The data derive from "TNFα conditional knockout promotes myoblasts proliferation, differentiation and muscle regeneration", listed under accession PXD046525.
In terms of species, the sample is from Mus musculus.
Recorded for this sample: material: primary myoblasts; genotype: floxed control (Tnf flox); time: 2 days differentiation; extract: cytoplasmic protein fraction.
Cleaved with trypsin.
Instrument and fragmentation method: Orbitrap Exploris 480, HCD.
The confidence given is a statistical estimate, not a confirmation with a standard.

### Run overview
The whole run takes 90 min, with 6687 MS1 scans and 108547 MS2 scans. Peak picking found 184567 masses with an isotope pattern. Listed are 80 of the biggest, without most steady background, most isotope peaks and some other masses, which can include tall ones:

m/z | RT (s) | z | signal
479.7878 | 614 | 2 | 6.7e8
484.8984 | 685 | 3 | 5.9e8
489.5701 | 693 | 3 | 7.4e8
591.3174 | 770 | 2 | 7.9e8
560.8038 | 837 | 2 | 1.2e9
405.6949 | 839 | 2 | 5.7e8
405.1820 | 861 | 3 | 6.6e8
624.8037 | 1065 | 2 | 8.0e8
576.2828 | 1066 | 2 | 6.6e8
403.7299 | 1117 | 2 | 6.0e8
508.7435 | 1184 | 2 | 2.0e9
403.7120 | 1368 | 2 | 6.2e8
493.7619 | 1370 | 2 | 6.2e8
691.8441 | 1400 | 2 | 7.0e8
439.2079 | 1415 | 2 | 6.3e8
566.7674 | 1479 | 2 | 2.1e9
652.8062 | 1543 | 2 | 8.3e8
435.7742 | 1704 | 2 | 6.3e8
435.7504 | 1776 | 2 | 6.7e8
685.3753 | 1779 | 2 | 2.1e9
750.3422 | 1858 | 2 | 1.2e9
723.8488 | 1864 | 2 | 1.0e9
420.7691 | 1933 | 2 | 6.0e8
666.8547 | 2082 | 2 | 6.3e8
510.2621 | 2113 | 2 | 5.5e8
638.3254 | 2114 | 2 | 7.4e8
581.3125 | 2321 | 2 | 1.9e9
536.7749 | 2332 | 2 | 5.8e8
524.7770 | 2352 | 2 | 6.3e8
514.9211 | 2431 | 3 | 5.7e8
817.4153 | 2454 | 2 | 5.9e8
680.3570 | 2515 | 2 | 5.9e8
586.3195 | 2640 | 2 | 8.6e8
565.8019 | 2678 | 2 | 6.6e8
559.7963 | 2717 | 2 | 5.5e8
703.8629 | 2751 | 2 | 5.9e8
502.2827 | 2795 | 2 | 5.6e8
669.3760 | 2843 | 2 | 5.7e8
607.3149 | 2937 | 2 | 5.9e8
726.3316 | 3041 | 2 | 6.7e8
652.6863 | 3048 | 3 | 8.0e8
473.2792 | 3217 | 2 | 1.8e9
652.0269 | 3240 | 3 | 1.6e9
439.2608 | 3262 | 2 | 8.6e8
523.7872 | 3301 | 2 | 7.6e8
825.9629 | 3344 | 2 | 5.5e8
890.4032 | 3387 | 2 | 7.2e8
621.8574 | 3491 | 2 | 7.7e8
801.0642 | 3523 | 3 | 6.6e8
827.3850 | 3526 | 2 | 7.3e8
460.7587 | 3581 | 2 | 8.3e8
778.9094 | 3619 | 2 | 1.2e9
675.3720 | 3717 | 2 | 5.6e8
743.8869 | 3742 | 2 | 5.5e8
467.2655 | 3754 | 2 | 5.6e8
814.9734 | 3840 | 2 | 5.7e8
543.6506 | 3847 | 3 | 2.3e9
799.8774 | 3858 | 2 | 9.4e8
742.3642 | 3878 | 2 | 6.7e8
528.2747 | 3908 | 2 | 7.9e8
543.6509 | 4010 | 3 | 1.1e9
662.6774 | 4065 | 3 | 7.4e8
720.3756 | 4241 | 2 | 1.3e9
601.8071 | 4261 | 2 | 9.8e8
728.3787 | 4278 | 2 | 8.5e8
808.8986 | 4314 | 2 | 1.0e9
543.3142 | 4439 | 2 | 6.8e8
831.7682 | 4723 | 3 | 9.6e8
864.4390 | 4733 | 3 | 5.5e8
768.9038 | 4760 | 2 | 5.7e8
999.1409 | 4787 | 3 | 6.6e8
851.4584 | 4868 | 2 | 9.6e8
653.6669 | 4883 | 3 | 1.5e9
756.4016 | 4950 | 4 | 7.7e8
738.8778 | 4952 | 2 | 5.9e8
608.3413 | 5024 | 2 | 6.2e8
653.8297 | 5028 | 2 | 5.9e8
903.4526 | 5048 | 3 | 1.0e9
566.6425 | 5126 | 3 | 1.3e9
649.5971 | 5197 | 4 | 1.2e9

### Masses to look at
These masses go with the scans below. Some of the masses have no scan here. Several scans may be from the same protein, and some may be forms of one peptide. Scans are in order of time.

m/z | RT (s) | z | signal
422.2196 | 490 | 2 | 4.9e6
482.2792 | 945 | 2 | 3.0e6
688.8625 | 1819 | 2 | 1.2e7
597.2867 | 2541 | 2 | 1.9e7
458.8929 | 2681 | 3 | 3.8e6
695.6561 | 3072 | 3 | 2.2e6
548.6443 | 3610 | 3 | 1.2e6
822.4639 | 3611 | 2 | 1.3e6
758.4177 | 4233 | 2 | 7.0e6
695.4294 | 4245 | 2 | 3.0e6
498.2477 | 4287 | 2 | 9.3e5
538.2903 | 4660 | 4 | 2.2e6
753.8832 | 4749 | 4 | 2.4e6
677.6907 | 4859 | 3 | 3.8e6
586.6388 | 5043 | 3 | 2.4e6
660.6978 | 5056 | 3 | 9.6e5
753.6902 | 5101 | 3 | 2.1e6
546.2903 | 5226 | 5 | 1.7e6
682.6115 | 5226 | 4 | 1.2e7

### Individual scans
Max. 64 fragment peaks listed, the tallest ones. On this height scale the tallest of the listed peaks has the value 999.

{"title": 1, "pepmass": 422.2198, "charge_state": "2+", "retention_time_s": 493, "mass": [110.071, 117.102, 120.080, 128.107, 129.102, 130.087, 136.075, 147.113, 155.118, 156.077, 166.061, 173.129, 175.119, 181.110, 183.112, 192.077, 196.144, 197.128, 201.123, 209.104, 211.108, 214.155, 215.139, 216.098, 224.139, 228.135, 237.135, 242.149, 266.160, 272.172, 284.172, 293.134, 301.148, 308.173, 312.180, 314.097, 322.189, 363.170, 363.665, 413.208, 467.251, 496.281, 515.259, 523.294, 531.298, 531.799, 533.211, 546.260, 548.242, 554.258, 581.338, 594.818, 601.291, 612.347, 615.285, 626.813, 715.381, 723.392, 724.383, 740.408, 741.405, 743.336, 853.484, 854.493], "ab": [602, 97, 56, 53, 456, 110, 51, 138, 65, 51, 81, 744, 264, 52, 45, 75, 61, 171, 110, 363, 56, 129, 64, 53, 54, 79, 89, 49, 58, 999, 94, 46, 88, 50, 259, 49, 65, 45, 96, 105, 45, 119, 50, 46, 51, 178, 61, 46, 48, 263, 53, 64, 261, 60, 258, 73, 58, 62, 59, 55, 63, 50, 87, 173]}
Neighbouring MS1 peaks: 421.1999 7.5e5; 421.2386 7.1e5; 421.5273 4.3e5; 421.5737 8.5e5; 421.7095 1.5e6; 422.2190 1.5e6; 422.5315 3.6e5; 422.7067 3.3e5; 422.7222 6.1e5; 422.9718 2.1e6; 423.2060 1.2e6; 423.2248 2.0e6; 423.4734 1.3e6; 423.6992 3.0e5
Ion assignments: 175.12 is y1, 272.17 is y2, 515.26 is y4, 554.26 is b5-H2O, 413.21 is precursor-H2O++
Likeliest peptide: KEAENPR (confidence 0.90)
From: Splicing factor 3A subunit 1 (Sf3a1, Q8K4Z5)

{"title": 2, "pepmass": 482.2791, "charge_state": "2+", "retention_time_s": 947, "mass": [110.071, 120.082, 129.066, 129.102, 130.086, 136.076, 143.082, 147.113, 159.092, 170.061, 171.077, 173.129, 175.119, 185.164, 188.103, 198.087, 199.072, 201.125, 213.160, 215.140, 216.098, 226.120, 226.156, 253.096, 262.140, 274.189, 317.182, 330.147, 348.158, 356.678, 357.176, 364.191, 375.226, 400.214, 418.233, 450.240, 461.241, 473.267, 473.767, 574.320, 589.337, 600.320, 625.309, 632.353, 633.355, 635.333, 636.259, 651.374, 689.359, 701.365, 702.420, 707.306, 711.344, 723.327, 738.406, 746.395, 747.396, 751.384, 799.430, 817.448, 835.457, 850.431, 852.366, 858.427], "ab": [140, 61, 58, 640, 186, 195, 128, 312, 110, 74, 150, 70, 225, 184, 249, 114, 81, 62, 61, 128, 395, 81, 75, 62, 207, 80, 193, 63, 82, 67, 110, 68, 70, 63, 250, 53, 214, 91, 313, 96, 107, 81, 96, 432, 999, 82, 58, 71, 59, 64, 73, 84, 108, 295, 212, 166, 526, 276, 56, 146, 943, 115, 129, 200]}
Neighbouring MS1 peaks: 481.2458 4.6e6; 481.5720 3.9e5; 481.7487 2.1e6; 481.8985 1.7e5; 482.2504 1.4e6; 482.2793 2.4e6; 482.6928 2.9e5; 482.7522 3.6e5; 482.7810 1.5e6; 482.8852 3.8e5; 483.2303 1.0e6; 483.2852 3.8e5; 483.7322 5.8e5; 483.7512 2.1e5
Ion assignments: 147.11 is y1, 262.14 is y2, 375.23 is y3, 651.37 is y5, 738.41 is y6, 835.46 is y7, 418.23 is y7++, 226.16 is b2, 589.34 is b5, 702.42 is b6, 817.45 is b7, 129.10 is y1-H2O, 130.09 is y1-NH3, 317.18 is y5-H2O++, 473.77 is precursor-NH3++, 330.15 is internal PSY-H2O, 348.16 is internal PSY, 364.19 is internal SYL, 461.24 is internal PSYL, 136.08 is Y immonium
Likeliest peptide: KPSYLIDK (confidence 0.99)
From: Nck-associated protein 1 (Nckap1, P28660)

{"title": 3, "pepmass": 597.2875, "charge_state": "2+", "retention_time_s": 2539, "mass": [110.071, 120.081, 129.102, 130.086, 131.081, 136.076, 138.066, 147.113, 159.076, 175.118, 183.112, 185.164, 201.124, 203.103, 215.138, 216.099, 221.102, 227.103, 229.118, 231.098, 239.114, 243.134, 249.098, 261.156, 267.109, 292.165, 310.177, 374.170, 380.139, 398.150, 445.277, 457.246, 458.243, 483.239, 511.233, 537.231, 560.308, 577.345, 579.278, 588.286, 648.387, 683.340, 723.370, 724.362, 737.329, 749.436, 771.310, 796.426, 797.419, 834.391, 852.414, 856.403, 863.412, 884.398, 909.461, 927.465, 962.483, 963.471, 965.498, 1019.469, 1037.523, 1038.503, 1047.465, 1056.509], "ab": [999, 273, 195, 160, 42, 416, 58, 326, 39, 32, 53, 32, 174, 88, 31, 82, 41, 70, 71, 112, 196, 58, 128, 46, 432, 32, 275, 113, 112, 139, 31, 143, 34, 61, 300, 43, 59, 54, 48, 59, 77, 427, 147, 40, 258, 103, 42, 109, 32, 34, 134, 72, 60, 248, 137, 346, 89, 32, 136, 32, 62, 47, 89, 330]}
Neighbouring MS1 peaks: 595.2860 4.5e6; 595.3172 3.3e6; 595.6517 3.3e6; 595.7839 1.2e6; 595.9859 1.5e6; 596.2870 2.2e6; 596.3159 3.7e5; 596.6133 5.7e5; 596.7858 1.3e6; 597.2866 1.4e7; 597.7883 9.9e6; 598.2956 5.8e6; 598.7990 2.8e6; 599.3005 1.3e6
Ion assignments: 147.11 is y1, 310.18 is y2, 457.25 is y3, 683.34 is y5, 796.43 is y6, 927.47 is y7, 1056.51 is y8, 267.11 is b2, 398.15 is b3, 511.23 is b4, 737.33 is b6, 884.40 is b7, 1047.47 is b8, 129.10 is y1-H2O, 130.09 is y1-NH3, 292.17 is y2-H2O, 909.46 is y7-H2O, 1038.50 is y8-H2O, 249.10 is b2-H2O, 380.14 is b3-H2O, 239.11 is a2, 483.24 is a4, 856.40 is a7, 1019.47 is a8, 588.29 is precursor-H2O++, 227.10 is internal PE, 374.17 is internal PEF, 110.07 is H immonium, 120.08 is F immonium, 136.08 is Y immonium
Likeliest peptide: HEMLPEFYK (confidence 0.99)
From: Cullin-associated NEDD8-dissociated protein 1 (Cand1, Q6ZQ38)

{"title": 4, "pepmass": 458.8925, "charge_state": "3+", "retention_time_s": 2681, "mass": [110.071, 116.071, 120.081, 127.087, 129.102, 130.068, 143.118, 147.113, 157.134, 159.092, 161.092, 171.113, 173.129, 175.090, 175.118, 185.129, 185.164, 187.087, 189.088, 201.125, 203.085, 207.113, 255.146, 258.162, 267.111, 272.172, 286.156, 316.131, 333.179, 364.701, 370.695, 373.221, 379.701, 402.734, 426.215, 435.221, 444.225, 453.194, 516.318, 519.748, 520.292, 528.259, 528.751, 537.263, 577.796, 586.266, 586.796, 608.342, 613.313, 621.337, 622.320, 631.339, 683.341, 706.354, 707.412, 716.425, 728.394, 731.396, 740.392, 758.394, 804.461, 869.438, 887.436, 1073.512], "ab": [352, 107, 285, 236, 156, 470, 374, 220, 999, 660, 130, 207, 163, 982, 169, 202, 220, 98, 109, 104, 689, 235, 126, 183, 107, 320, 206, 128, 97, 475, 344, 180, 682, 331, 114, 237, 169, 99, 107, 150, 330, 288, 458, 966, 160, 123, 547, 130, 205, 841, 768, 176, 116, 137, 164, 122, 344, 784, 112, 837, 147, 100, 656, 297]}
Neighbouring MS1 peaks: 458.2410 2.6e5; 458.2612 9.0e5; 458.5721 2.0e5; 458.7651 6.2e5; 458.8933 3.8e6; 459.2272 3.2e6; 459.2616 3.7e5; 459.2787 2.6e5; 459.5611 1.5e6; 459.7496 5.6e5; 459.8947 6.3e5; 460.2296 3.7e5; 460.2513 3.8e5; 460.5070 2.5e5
Ion assignments: 175.12 is y1, 272.17 is y2, 373.22 is y3, 520.29 is y4, 621.34 is y5, 758.39 is y6, 379.70 is y6++, 887.44 is y7, 444.23 is y7++, 1073.51 is y8, 537.26 is y8++, 586.80 is y9++, 622.32 is y10++, 203.09 is b2, 255.15 is y2-NH3, 740.39 is y6-H2O, 370.70 is y6-H2O++, 869.44 is y7-H2O, 435.22 is y7-H2O++, 528.26 is y8-H2O++, 528.75 is y8-NH3++, 577.80 is y9-H2O++, 613.31 is y10-H2O++, 175.09 is a2, 143.12 is internal AV-CO, 171.11 is internal AV, 258.16 is internal VW-CO, 267.11 is internal EH, 286.16 is internal VW, 316.13 is internal WE, 110.07 is H immonium, 120.08 is F immonium, 159.09 is W immonium
Likeliest peptide: MAVWEHTFTPR (confidence 0.99)
From: Nck-associated protein 1 (Nckap1, P28660)

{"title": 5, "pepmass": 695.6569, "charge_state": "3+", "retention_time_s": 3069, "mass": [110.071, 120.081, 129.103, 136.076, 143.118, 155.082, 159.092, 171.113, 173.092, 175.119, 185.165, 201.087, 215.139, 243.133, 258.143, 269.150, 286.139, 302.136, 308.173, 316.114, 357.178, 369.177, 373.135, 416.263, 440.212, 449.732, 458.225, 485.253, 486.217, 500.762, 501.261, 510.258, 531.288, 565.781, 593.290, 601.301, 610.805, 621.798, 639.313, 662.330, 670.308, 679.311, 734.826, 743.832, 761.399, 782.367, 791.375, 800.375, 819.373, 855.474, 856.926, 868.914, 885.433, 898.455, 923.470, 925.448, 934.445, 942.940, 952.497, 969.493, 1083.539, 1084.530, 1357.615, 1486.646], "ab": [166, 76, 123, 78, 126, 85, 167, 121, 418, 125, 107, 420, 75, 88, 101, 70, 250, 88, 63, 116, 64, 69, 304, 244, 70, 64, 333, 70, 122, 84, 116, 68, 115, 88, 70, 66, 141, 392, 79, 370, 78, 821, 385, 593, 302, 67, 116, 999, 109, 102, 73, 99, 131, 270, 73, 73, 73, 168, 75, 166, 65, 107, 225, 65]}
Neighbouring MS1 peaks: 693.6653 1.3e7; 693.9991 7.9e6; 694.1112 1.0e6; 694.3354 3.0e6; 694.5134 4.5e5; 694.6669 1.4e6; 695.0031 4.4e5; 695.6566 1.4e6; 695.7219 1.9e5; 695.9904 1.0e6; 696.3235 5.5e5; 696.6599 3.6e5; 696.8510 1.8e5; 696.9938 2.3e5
Ion assignments: 175.12 is y1, 416.26 is y3, 531.29 is y4, 662.33 is y5, 761.40 is y6, 898.46 is y7, 449.73 is y7++, 969.49 is y8, 485.25 is y8++, 1084.53 is y9, 593.29 is y10++, 621.80 is y11++, 1357.62 is y12, 679.31 is y12++, 1486.65 is y13, 743.83 is y13++, 800.38 is y14++, 856.93 is y15++, 885.43 is y16++, 942.94 is y17++, 201.09 is b2, 316.11 is b3, 373.14 is b4, 486.22 is b5, 670.31 is y12-H2O++, 734.83 is y13-H2O++, 791.38 is y14-H2O++, 173.09 is a2, 458.23 is a5, 143.12 is internal GI-CO, 171.11 is internal GI, 215.14 is internal LE-CO, 243.13 is internal LE, 286.14 is internal DGI, 308.17 is internal AHV, 357.18 is internal DLQ, 110.07 is H immonium
Likeliest peptide: AEDGILEN[+0.9840]GTDAHVMDLQR (confidence 0.99)
From: Isoform 2 of Leucine-rich repeat flightless-interacting protein 1 (Lrrfip1, Q3UZ39-2) (or a close relative)

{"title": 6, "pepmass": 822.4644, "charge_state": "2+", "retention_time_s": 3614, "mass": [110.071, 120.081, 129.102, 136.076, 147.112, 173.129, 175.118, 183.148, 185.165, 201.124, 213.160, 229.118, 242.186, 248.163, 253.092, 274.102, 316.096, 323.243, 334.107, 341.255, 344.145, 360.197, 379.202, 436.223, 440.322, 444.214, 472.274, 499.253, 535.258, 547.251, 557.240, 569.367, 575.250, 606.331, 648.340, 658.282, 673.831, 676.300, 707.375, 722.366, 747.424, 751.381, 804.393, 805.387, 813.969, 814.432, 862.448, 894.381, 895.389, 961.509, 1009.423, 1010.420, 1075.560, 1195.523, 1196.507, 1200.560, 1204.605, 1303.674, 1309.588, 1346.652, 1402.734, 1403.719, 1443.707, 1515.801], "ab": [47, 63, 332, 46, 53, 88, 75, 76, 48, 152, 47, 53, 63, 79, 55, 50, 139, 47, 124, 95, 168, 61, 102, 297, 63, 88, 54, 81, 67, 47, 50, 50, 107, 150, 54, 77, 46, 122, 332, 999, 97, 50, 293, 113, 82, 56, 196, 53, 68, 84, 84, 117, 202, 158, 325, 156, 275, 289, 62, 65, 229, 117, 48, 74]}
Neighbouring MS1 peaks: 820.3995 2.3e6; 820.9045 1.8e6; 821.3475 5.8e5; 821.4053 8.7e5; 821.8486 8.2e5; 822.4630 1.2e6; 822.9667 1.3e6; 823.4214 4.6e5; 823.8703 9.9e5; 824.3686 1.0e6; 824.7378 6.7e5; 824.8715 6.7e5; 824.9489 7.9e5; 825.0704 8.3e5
Ion assignments: 175.12 is y1, 535.26 is y4, 648.34 is y5, 747.42 is y6, 862.45 is y7, 961.51 is y8, 1075.56 is y9, 1204.61 is y10, 1303.67 is y11, 1402.73 is y12, 1515.80 is y13, 242.19 is b2, 341.26 is b3, 440.32 is b4, 569.37 is b5, 323.24 is b3-H2O
Likeliest peptide: KLVVENVDVLTQMR (confidence 0.99)
From: Nck-associated protein 1 (Nckap1, P28660)

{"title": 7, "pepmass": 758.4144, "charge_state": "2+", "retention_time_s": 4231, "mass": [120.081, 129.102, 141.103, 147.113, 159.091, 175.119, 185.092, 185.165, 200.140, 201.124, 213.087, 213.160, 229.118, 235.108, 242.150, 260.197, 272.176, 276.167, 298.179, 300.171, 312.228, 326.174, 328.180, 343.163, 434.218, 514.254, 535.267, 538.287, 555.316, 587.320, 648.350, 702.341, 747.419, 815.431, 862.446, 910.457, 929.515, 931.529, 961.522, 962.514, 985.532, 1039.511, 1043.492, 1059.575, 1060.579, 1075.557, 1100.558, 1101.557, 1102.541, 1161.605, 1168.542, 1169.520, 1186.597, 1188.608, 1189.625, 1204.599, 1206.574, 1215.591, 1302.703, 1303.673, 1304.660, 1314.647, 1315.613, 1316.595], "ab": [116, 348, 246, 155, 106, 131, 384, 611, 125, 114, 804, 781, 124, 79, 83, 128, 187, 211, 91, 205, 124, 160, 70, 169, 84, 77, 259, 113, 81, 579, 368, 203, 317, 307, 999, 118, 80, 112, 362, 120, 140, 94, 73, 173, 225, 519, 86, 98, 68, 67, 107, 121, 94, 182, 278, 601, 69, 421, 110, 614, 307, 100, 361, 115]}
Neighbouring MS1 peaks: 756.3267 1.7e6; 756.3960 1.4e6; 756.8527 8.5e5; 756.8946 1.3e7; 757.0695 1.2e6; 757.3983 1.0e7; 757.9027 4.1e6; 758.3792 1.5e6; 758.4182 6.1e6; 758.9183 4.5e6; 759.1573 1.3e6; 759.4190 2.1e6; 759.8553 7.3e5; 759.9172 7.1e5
Relative to scan 6, this peptide measures about 128.10 Da lighter. Recurring here: scan 6's y4, y5, y6, y7, y8, y9, y10 and y11. Moved by the same mass: that scan's b3 to 213.16 (b2 here), b4 to 312.23 (b3 here).
Ion assignments: 175.12 is y1, 434.22 is y3, 535.27 is y4, 648.35 is y5, 747.42 is y6, 862.45 is y7, 961.52 is y8, 1075.56 is y9, 538.29 is y9++, 1204.60 is y10, 1303.67 is y11, 213.16 is b2, 312.23 is b3, 555.32 is b5, 1186.60 is y10-H2O, 185.17 is a2, 201.12 is internal VE-CO, 229.12 is internal VE, 343.16 is internal VEN
Likeliest peptide: LVVENVDVLTQMR (confidence 0.99)
From: Nck-associated protein 1 (Nckap1, P28660)

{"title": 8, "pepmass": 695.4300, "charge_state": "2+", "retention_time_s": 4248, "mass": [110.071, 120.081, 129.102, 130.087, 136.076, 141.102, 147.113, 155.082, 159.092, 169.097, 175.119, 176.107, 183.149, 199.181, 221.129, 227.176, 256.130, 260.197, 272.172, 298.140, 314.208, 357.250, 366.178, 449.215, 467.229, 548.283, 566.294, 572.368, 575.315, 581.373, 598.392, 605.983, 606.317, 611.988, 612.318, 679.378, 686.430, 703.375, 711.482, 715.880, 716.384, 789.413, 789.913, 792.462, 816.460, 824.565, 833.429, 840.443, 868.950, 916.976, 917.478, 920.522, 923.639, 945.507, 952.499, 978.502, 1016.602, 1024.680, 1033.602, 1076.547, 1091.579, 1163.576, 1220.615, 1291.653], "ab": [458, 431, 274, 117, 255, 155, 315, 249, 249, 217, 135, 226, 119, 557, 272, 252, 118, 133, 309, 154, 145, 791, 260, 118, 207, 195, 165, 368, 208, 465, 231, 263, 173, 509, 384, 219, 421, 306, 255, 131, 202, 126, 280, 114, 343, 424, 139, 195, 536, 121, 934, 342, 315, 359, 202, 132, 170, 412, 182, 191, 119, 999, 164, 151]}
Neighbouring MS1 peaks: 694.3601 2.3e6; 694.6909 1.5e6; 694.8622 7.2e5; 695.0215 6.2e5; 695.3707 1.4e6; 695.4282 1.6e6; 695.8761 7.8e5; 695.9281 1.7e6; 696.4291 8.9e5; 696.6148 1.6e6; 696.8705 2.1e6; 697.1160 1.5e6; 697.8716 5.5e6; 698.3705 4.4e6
Ion assignments: 147.11 is y1, 260.20 is y2, 357.25 is y3, 598.39 is y6, 711.48 is y7, 824.57 is y8, 923.64 is y9, 1024.68 is y10, 581.37 is y11++, 366.18 is b3, 467.23 is b4, 566.29 is b5, 679.38 is b6, 792.46 is b7, 920.52 is b9, 1033.60 is b10, 129.10 is y1-H2O, 130.09 is y1-NH3, 572.37 is y11-H2O++, 449.22 is b4-H2O, 548.28 is b5-H2O, 314.21 is internal TVL, 110.07 is H immonium
Likeliest peptide: IDHTVLLGALPLK (confidence 0.99)
From: Phosphatidylglycerophosphatase and protein-tyrosine phosphatase 1 (Ptpmt1, Q66GT5)

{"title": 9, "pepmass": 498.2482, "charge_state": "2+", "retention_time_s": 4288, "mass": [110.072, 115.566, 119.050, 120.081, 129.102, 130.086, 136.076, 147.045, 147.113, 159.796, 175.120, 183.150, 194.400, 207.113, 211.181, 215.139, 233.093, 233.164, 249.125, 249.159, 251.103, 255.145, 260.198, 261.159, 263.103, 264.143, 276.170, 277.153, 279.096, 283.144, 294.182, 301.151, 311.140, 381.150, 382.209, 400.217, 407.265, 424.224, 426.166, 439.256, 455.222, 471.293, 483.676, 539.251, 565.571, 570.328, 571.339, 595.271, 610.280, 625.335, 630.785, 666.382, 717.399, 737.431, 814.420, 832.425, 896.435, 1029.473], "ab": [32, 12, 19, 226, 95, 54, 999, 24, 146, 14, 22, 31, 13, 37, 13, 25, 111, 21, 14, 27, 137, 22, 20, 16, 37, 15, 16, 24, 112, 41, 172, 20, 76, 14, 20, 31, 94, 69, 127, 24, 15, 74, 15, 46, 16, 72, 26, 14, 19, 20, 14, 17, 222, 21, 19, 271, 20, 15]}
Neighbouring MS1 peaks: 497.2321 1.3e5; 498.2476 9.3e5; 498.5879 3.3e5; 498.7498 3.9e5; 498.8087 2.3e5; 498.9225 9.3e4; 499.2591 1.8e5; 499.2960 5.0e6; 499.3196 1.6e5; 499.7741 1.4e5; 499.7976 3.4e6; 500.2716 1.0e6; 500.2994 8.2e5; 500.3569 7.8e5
Ion assignments: 147.11 is y1, 294.18 is y2, 407.27 is y3, 570.33 is y4, 717.40 is y5, 832.43 is y6, 279.10 is b2, 426.17 is b3, 129.10 is y1-H2O, 130.09 is y1-NH3, 276.17 is y2-H2O, 277.15 is y2-NH3, 814.42 is y6-H2O, 251.10 is a2, 233.16 is internal LF-CO, 261.16 is internal LF, 263.10 is internal DF, 283.14 is internal FY-CO, 311.14 is internal FY, 424.22 is internal FYL, 539.25 is internal DFYL, 120.08 is F immonium, 136.08 is Y immonium
Likeliest peptide: YDFYLFK (confidence 0.99)
From: Transcriptional regulator QRICH1 (Qrich1, Q3UA37)

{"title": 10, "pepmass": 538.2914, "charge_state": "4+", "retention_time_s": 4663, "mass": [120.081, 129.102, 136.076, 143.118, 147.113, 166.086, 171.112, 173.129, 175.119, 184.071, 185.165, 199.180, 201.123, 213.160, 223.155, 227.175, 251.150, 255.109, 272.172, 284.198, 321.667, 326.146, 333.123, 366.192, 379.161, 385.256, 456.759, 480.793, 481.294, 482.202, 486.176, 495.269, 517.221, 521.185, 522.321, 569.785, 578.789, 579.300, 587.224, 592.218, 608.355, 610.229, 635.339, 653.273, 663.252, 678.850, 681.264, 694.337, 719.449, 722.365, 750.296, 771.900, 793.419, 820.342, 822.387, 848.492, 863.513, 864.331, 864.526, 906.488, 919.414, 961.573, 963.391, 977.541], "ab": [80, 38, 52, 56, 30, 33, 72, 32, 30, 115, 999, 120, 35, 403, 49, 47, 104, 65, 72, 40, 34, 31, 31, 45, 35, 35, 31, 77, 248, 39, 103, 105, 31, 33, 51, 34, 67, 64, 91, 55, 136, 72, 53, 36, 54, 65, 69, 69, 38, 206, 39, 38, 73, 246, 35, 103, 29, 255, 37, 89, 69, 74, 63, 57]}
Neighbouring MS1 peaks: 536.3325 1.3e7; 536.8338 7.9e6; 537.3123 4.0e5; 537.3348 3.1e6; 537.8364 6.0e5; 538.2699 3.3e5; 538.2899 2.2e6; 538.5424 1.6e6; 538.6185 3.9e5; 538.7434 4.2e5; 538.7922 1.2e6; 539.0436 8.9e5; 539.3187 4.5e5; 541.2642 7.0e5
Ion assignments: 175.12 is y1, 272.17 is y2, 385.26 is y3, 456.76 is y7++, 578.79 is y9++, 635.34 is y10++, 678.85 is y11++, 722.37 is y12++, 771.90 is y13++, 251.15 is b2, 495.27 is b4, 608.36 is b5, 569.79 is y9-H2O++, 223.16 is a2, 120.08 is F immonium
Likeliest peptide: HIPFLVSSIEDFKDHIPR (confidence 0.99)
From: Nck-associated protein 1 (Nckap1, P28660)

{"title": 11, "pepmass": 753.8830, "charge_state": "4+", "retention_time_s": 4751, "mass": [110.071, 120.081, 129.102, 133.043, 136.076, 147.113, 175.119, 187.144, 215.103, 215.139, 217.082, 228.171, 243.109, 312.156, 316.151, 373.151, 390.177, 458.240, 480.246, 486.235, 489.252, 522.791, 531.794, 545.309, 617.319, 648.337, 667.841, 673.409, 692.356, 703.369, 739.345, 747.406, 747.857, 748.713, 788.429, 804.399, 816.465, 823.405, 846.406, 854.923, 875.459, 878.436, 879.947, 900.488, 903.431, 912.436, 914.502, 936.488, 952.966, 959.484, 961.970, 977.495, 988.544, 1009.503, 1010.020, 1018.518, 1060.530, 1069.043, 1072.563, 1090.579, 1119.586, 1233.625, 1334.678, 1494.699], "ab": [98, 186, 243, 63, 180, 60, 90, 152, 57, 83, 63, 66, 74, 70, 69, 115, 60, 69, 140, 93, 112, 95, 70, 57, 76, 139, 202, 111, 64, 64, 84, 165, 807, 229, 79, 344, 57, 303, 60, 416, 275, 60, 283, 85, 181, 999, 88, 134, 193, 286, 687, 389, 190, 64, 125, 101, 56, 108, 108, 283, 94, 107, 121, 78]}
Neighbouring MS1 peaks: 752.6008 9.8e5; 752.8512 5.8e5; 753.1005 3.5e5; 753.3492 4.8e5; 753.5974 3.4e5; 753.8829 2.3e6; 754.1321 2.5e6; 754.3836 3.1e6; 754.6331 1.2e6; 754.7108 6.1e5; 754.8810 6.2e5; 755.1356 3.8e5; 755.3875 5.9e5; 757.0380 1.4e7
Ion assignments: 175.12 is y1, 545.31 is y4, 788.43 is y6, 875.46 is y7, 988.54 is y8, 1119.59 is y9, 1233.63 is y10, 617.32 is y10++, 1334.68 is y11, 667.84 is y11++, 1494.70 is y12, 747.86 is y12++, 804.40 is y13++, 854.92 is y14++, 912.44 is y15++, 961.97 is y16++, 1018.52 is y17++, 1069.04 is y18++, 228.17 is b2, 648.34 is b5, 747.41 is b6, 977.50 is b8, 489.25 is b8++, 1090.58 is b9, 703.37 is b12++, 823.41 is b21+++, 739.35 is y12-NH3++, 846.41 is y14-NH3++, 903.43 is y15-H2O++, 952.97 is y16-H2O++, 1009.50 is y17-H2O++, 959.48 is b8-H2O, 480.25 is b8-H2O++, 1072.56 is b9-H2O, 1060.53 is b18-H2O++, 187.14 is internal TI-CO, 215.10 is internal VD, 215.14 is internal TI, 217.08 is internal DT, 316.15 is internal VDT, 133.04 is C(cam) immonium, 136.08 is Y immonium
Likeliest peptide: VKEYQVETIVDTLC[+57.0215]TNMLSDKEQLR (confidence 0.99)
From: Cullin-associated NEDD8-dissociated protein 1 (Cand1, Q6ZQ38)

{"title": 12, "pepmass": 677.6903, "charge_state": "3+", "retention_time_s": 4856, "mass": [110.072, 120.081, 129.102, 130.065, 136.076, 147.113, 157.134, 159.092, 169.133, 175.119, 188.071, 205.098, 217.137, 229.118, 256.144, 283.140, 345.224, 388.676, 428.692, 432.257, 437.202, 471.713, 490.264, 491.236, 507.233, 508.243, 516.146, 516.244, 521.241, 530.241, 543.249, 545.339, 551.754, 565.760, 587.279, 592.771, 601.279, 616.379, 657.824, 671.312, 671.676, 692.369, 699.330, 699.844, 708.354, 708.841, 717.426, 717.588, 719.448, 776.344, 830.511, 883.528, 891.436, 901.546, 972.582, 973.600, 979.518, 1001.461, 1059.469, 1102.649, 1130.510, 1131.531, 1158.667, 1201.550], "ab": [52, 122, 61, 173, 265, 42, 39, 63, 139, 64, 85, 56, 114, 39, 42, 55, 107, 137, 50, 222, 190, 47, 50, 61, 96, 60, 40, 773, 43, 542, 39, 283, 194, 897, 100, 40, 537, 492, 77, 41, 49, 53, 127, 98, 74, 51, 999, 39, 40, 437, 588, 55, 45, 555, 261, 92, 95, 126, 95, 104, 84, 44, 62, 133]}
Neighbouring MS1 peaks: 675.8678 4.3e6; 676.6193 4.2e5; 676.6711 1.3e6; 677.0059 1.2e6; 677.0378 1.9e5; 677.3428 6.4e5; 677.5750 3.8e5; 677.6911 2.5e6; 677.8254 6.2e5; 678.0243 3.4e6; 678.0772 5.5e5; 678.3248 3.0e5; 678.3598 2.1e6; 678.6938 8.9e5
Ion assignments: 175.12 is y1, 345.22 is y3, 432.26 is y4, 545.34 is y5, 616.38 is y6, 717.43 is y7, 830.51 is y8, 901.55 is y9, 972.58 is y10, 1158.67 is y11, 283.14 is b3, 491.24 is b5, 776.34 is b10, 388.68 is b10++, 437.20 is b11++, 1059.47 is b12, 530.24 is b12++, 1130.51 is b13, 565.76 is b13++, 1201.55 is b14, 601.28 is b14++, 657.82 is b15++, 883.53 is y9-H2O, 428.69 is b11-NH3++, 521.24 is b12-H2O++, 592.77 is b14-NH3++, 110.07 is H immonium, 159.09 is W immonium
Likeliest peptide: PGQHAGGGGGPWAALTALSGLR (confidence 0.99)
From: RUS family member 1 (Rusf1, A0A0R4J0B5)

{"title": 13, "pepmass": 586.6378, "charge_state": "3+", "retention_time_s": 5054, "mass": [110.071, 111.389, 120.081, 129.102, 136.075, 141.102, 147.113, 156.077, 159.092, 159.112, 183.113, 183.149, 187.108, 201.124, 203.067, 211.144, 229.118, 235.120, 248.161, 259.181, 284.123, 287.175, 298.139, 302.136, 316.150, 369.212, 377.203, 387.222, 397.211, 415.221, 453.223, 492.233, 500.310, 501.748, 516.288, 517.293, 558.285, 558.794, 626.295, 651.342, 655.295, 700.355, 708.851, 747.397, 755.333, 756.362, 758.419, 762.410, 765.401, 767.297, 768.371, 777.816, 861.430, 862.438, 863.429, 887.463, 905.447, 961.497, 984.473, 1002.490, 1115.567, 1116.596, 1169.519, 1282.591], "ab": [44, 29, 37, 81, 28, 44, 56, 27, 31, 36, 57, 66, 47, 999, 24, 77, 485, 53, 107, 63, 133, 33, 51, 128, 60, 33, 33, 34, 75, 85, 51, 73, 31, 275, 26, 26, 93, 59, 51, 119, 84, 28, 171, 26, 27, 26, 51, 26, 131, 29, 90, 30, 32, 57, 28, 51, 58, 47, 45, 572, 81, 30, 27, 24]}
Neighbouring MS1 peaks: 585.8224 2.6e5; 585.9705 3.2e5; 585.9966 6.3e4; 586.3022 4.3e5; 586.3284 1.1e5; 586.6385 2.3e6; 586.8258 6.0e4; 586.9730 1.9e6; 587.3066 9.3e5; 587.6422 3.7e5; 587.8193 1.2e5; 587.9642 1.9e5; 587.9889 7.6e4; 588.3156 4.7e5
Ion assignments: 147.11 is y1, 248.16 is y2, 377.20 is y3, 492.23 is y4, 655.30 is y5, 768.37 is y6, 905.45 is y7, 453.22 is y7++, 1002.49 is y8, 501.75 is y8++, 1115.57 is y9, 558.29 is y9++, 651.34 is y11++, 708.85 is y12++, 765.40 is y13++, 229.12 is b2, 129.10 is y1-H2O, 984.47 is y8-H2O, 201.12 is a2, 159.11 is internal SV-CO, 183.15 is internal LP-CO, 187.11 is internal SV, 203.07 is internal DS, 211.14 is internal LP, 235.12 is internal PH, 284.12 is internal DSV-H2O, 298.14 is internal LDS-H2O, 302.14 is internal DSV, 316.15 is internal LDS, 415.22 is internal LDSV, 626.30 is internal PHLYN[+0.9840], 755.33 is internal PHLYN[+0.9840]E, 110.07 is H immonium, 136.08 is Y immonium
Likeliest peptide: DLLDSVLPHLYN[+0.9840]ETK (confidence 0.99)
From: Cullin-associated NEDD8-dissociated protein 1 (Cand1, Q6ZQ38)

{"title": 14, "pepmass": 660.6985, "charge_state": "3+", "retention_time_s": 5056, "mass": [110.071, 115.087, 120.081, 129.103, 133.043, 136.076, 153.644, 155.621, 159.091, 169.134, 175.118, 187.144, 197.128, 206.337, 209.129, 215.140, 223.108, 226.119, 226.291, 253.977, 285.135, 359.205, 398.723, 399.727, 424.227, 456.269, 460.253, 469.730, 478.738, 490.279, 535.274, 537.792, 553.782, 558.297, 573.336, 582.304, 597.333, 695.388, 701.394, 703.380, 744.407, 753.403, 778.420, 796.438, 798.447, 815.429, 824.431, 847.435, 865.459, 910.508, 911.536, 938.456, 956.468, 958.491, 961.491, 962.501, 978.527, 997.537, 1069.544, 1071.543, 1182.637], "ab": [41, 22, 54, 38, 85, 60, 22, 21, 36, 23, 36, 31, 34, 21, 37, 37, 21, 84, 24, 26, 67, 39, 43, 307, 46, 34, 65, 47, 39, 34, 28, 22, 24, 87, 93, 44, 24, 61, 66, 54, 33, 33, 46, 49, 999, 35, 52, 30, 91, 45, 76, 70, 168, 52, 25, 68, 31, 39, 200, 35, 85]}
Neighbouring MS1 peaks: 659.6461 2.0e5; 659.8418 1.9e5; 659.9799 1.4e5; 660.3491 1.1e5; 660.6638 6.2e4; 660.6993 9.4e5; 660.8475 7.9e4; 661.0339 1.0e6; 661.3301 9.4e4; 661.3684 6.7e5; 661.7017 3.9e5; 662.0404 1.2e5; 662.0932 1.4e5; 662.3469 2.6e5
Ion assignments: 175.12 is y1, 359.21 is y3, 460.25 is y4, 573.34 is y5, 701.39 is y6, 798.45 is y7, 399.73 is y7++, 911.54 is y8, 456.27 is y8++, 285.14 is b2, 582.30 is b5, 695.39 is b6, 796.44 is b7, 398.72 is b7++, 956.47 is b8, 478.74 is b8++, 1069.54 is b9, 535.27 is b9++, 1182.64 is b10, 778.42 is b7-H2O, 938.46 is b8-H2O, 469.73 is b8-H2O++, 187.14 is internal LT-CO, 197.13 is internal LT-H2O, 215.14 is internal LT, 226.12 is internal PQ, 110.07 is H immonium, 120.08 is F immonium, 133.04 is C(cam) immonium
Likeliest peptide: FHPSILTC[+57.0215]LLPQLTSPR (confidence 0.99)
From: Cullin-associated NEDD8-dissociated protein 1 (Cand1, Q6ZQ38)

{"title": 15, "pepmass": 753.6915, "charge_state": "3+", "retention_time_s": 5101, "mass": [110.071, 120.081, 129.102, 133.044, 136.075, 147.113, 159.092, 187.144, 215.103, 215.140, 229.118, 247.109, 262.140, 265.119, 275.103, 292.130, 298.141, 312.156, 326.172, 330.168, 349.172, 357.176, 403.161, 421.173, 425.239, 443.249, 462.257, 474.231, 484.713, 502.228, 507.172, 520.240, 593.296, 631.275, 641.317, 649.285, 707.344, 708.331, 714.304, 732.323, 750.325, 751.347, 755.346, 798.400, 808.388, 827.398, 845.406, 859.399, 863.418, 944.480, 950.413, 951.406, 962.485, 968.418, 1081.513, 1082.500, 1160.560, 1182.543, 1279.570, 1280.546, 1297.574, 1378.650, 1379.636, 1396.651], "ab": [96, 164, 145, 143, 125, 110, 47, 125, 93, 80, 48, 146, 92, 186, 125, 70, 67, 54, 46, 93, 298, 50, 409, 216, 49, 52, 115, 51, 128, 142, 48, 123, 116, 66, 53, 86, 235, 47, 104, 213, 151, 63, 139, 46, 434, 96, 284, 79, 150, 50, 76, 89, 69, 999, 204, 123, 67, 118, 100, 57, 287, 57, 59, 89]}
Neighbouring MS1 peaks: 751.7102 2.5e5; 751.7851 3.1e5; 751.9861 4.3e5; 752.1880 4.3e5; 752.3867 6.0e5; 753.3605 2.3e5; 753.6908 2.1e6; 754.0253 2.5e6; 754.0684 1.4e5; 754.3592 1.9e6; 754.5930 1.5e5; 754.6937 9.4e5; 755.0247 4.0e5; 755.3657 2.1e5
Ion assignments: 147.11 is y1, 262.14 is y2, 349.17 is y3, 462.26 is y4, 593.30 is y5, 707.34 is y6, 808.39 is y7, 968.42 is y8, 484.71 is y8++, 1081.51 is y9, 1182.54 is y10, 1297.57 is y11, 1396.65 is y12, 421.17 is b3, 520.24 is b4, 649.29 is b5, 750.33 is b6, 863.42 is b7, 962.49 is b8, 129.10 is y1-H2O, 950.41 is y8-H2O, 1279.57 is y11-H2O, 1280.55 is y11-NH3, 1378.65 is y12-H2O, 1379.64 is y12-NH3, 275.10 is b2-H2O, 403.16 is b3-H2O, 502.23 is b4-H2O, 631.28 is b5-H2O, 732.32 is b6-H2O, 845.41 is b7-H2O, 944.48 is b8-H2O, 1160.56 is b10-H2O, 265.12 is a2, 187.14 is internal TI-CO, 215.10 is internal VD, 215.14 is internal TI, 229.12 is internal VE, 292.13 is internal YQ, 312.16 is internal VET-H2O, 330.17 is internal VET, 357.18 is internal QVE, 443.25 is internal VETI, 507.17 is internal C[+57.0215]TNM, 133.04 is C(cam) immonium, 136.08 is Y immonium
Likeliest peptide: EYQVETIVDTLC[+57.0215]TNMLSDK (confidence 0.99)
From: Cullin-associated NEDD8-dissociated protein 1 (Cand1, Q6ZQ38)

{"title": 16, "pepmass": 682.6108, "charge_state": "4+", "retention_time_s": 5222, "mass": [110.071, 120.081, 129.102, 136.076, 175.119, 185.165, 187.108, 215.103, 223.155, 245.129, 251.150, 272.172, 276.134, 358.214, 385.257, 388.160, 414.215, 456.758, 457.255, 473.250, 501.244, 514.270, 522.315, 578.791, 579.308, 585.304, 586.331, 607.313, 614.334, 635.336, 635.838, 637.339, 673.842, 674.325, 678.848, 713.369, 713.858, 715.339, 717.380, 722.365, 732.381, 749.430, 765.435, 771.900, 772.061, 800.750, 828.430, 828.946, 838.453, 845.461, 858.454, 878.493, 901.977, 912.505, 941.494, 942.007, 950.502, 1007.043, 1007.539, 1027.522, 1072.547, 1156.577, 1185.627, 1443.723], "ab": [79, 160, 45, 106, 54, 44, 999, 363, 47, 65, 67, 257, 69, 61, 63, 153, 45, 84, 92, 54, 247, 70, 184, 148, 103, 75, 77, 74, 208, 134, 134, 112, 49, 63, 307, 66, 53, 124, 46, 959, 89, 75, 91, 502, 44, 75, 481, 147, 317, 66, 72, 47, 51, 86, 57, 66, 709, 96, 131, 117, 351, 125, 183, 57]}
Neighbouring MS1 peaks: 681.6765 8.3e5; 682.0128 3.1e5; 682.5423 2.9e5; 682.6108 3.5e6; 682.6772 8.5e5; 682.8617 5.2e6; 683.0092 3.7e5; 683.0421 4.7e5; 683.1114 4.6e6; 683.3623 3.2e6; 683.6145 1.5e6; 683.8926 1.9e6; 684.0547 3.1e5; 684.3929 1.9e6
Against scan 10, this peptide measures about 577.28 Da heavier. Shared peaks include that scan's y2, y3, y7++, y9++, y10++, y11++, y12++ and y13++. Moved by the same mass: scan 10's b2 to 828.43 (b7 here), b4 to 1072.55 (b9 here), b5 to 1185.63 (b10 here).
Ion assignments: 175.12 is y1, 272.17 is y2, 385.26 is y3, 522.32 is y4, 637.34 is y5, 765.44 is y6, 912.51 is y7, 456.76 is y7++, 1027.52 is y8, 514.27 is y8++, 1156.58 is y9, 578.79 is y9++, 635.34 is y10++, 678.85 is y11++, 1443.72 is y12, 722.37 is y12++, 771.90 is y13++, 901.98 is y15++, 950.50 is y16++, 1007.04 is y17++, 717.38 is y18+++, 800.75 is y20+++, 838.45 is y21+++, 215.10 is b2, 715.34 is b6, 828.43 is b7, 1072.55 is b9, 1185.63 is b10, 713.86 is y12-NH3++, 941.49 is y16-H2O++, 187.11 is a2, 223.16 is internal HI-CO, 245.13 is internal PF, 251.15 is internal HI, 358.21 is internal IPF, 388.16 is internal SYH, 414.22 is internal YHI, 501.24 is internal LSYH, 110.07 is H immonium, 120.08 is F immonium, 136.08 is Y immonium, 457.26 is y7++ isotope, 635.84 is y10++ isotope, 1007.54 is y17++ isotope
Likeliest peptide: DVLSYHIPFLVSSIEDFKDHIPR (confidence 0.99)
From: Nck-associated protein 1 (Nckap1, P28660)

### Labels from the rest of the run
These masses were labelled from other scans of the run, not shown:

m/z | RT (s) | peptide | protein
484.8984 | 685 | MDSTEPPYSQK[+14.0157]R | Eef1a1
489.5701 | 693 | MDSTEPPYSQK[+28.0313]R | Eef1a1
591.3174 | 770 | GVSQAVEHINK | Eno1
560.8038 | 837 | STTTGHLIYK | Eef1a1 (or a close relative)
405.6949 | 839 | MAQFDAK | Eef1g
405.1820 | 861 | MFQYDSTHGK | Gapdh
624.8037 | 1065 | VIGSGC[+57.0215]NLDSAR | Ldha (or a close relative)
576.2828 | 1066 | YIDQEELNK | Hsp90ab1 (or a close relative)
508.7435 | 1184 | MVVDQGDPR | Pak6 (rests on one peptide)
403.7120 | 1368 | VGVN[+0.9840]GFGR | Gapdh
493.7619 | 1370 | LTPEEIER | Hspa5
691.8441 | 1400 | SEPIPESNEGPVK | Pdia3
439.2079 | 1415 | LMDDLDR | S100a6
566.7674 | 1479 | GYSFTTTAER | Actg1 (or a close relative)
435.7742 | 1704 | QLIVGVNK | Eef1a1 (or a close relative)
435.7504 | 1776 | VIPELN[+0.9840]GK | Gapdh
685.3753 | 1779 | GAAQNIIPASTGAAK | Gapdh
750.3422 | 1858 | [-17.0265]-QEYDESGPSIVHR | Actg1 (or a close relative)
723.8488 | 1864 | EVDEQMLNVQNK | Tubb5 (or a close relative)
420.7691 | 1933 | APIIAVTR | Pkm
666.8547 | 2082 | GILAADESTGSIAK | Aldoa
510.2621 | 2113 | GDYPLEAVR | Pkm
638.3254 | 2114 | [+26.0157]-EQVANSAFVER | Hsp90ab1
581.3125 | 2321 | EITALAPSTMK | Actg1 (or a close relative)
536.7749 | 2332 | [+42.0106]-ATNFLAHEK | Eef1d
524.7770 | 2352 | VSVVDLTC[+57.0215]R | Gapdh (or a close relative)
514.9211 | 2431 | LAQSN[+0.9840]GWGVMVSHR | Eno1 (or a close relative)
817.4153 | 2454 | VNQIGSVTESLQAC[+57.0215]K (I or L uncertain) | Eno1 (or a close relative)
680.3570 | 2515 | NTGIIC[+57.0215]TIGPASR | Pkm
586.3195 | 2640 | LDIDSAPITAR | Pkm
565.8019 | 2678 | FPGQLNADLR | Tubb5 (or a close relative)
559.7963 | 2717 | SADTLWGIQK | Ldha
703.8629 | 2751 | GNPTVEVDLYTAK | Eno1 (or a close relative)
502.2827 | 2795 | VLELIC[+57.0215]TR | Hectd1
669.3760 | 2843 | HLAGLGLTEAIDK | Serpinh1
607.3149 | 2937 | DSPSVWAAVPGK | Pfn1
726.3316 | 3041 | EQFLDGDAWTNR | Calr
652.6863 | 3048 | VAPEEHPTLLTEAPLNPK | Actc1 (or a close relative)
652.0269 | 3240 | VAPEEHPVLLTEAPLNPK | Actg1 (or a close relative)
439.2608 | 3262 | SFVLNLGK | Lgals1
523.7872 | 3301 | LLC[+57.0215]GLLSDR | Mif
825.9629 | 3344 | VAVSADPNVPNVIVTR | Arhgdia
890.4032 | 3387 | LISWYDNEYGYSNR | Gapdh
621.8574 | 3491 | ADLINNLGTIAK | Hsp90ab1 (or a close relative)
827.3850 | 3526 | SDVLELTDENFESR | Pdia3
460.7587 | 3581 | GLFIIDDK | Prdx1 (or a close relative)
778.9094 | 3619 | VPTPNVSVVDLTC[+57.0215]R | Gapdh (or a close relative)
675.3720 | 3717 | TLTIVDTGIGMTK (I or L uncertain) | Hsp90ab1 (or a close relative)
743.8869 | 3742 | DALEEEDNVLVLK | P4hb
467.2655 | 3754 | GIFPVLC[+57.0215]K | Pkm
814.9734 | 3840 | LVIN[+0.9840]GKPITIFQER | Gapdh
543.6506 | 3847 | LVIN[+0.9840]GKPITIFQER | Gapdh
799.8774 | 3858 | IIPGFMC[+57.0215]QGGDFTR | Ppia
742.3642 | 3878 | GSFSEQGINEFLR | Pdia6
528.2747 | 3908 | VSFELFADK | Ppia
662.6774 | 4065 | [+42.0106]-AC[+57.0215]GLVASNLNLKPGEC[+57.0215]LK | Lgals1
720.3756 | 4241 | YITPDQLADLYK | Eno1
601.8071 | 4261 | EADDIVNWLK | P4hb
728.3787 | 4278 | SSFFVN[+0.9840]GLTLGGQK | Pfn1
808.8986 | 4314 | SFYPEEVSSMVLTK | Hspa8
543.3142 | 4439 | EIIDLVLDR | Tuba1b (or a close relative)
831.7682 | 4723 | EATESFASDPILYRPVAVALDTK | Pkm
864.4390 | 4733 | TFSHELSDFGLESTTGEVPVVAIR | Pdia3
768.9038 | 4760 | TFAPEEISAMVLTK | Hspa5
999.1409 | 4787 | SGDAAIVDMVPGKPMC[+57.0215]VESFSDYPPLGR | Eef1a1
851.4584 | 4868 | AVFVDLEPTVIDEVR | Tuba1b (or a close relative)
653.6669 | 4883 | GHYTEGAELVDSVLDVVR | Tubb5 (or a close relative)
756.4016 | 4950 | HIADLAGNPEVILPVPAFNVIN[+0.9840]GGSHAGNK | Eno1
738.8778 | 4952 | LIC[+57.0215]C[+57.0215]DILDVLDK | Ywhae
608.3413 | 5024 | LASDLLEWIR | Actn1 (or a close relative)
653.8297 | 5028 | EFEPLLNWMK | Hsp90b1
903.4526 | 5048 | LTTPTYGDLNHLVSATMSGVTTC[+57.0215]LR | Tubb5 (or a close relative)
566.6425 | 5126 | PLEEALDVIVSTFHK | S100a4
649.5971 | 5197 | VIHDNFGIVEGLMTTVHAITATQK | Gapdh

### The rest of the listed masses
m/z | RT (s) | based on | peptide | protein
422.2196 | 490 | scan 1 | KEAENPR | Sf3a1
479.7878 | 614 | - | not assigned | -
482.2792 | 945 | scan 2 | KPSYLIDK | Nckap1
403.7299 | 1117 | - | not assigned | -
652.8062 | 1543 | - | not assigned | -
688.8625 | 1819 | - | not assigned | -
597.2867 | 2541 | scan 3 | HEMLPEFYK | Cand1
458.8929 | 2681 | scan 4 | MAVWEHTFTPR | Nckap1
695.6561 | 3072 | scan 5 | AEDGILEN[+0.9840]GTDAHVMDLQR | Lrrfip1 (or a close relative)
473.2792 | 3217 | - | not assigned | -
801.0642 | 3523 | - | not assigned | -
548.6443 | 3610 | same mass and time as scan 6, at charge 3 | KLVVENVDVLTQMR | Nckap1
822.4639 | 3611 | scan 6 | KLVVENVDVLTQMR | Nckap1
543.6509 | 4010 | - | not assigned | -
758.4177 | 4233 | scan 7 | LVVENVDVLTQMR | Nckap1
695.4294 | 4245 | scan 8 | IDHTVLLGALPLK | Ptpmt1
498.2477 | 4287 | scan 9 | YDFYLFK | Qrich1
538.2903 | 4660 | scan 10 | HIPFLVSSIEDFKDHIPR | Nckap1
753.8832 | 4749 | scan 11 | VKEYQVETIVDTLC[+57.0215]TNMLSDKEQLR | Cand1
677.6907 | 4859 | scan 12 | PGQHAGGGGGPWAALTALSGLR | Rusf1
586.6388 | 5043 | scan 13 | DLLDSVLPHLYN[+0.9840]ETK | Cand1
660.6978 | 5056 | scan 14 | FHPSILTC[+57.0215]LLPQLTSPR | Cand1
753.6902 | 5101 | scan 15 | EYQVETIVDTLC[+57.0215]TNMLSDK | Cand1
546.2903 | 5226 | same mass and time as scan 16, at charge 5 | DVLSYHIPFLVSSIEDFKDHIPR | Nckap1
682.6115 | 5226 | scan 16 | DVLSYHIPFLVSSIEDFKDHIPR | Nckap1

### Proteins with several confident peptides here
- Scans 2, 4, 6, 7, 10 and 16: 6 peptides of Nck-associated protein 1 (Nckap1, P28660). These scans cover residues 44-51, 695-705, 868-881 and 926-948 of its 1128 residues.
- Scans 3, 11, 13, 14 and 15: 5 peptides of Cullin-associated NEDD8-dissociated protein 1 (Cand1, Q6ZQ38). These scans cover residues 79-103, 172-188, 365-373 and 1043-1057 of its 1230 residues.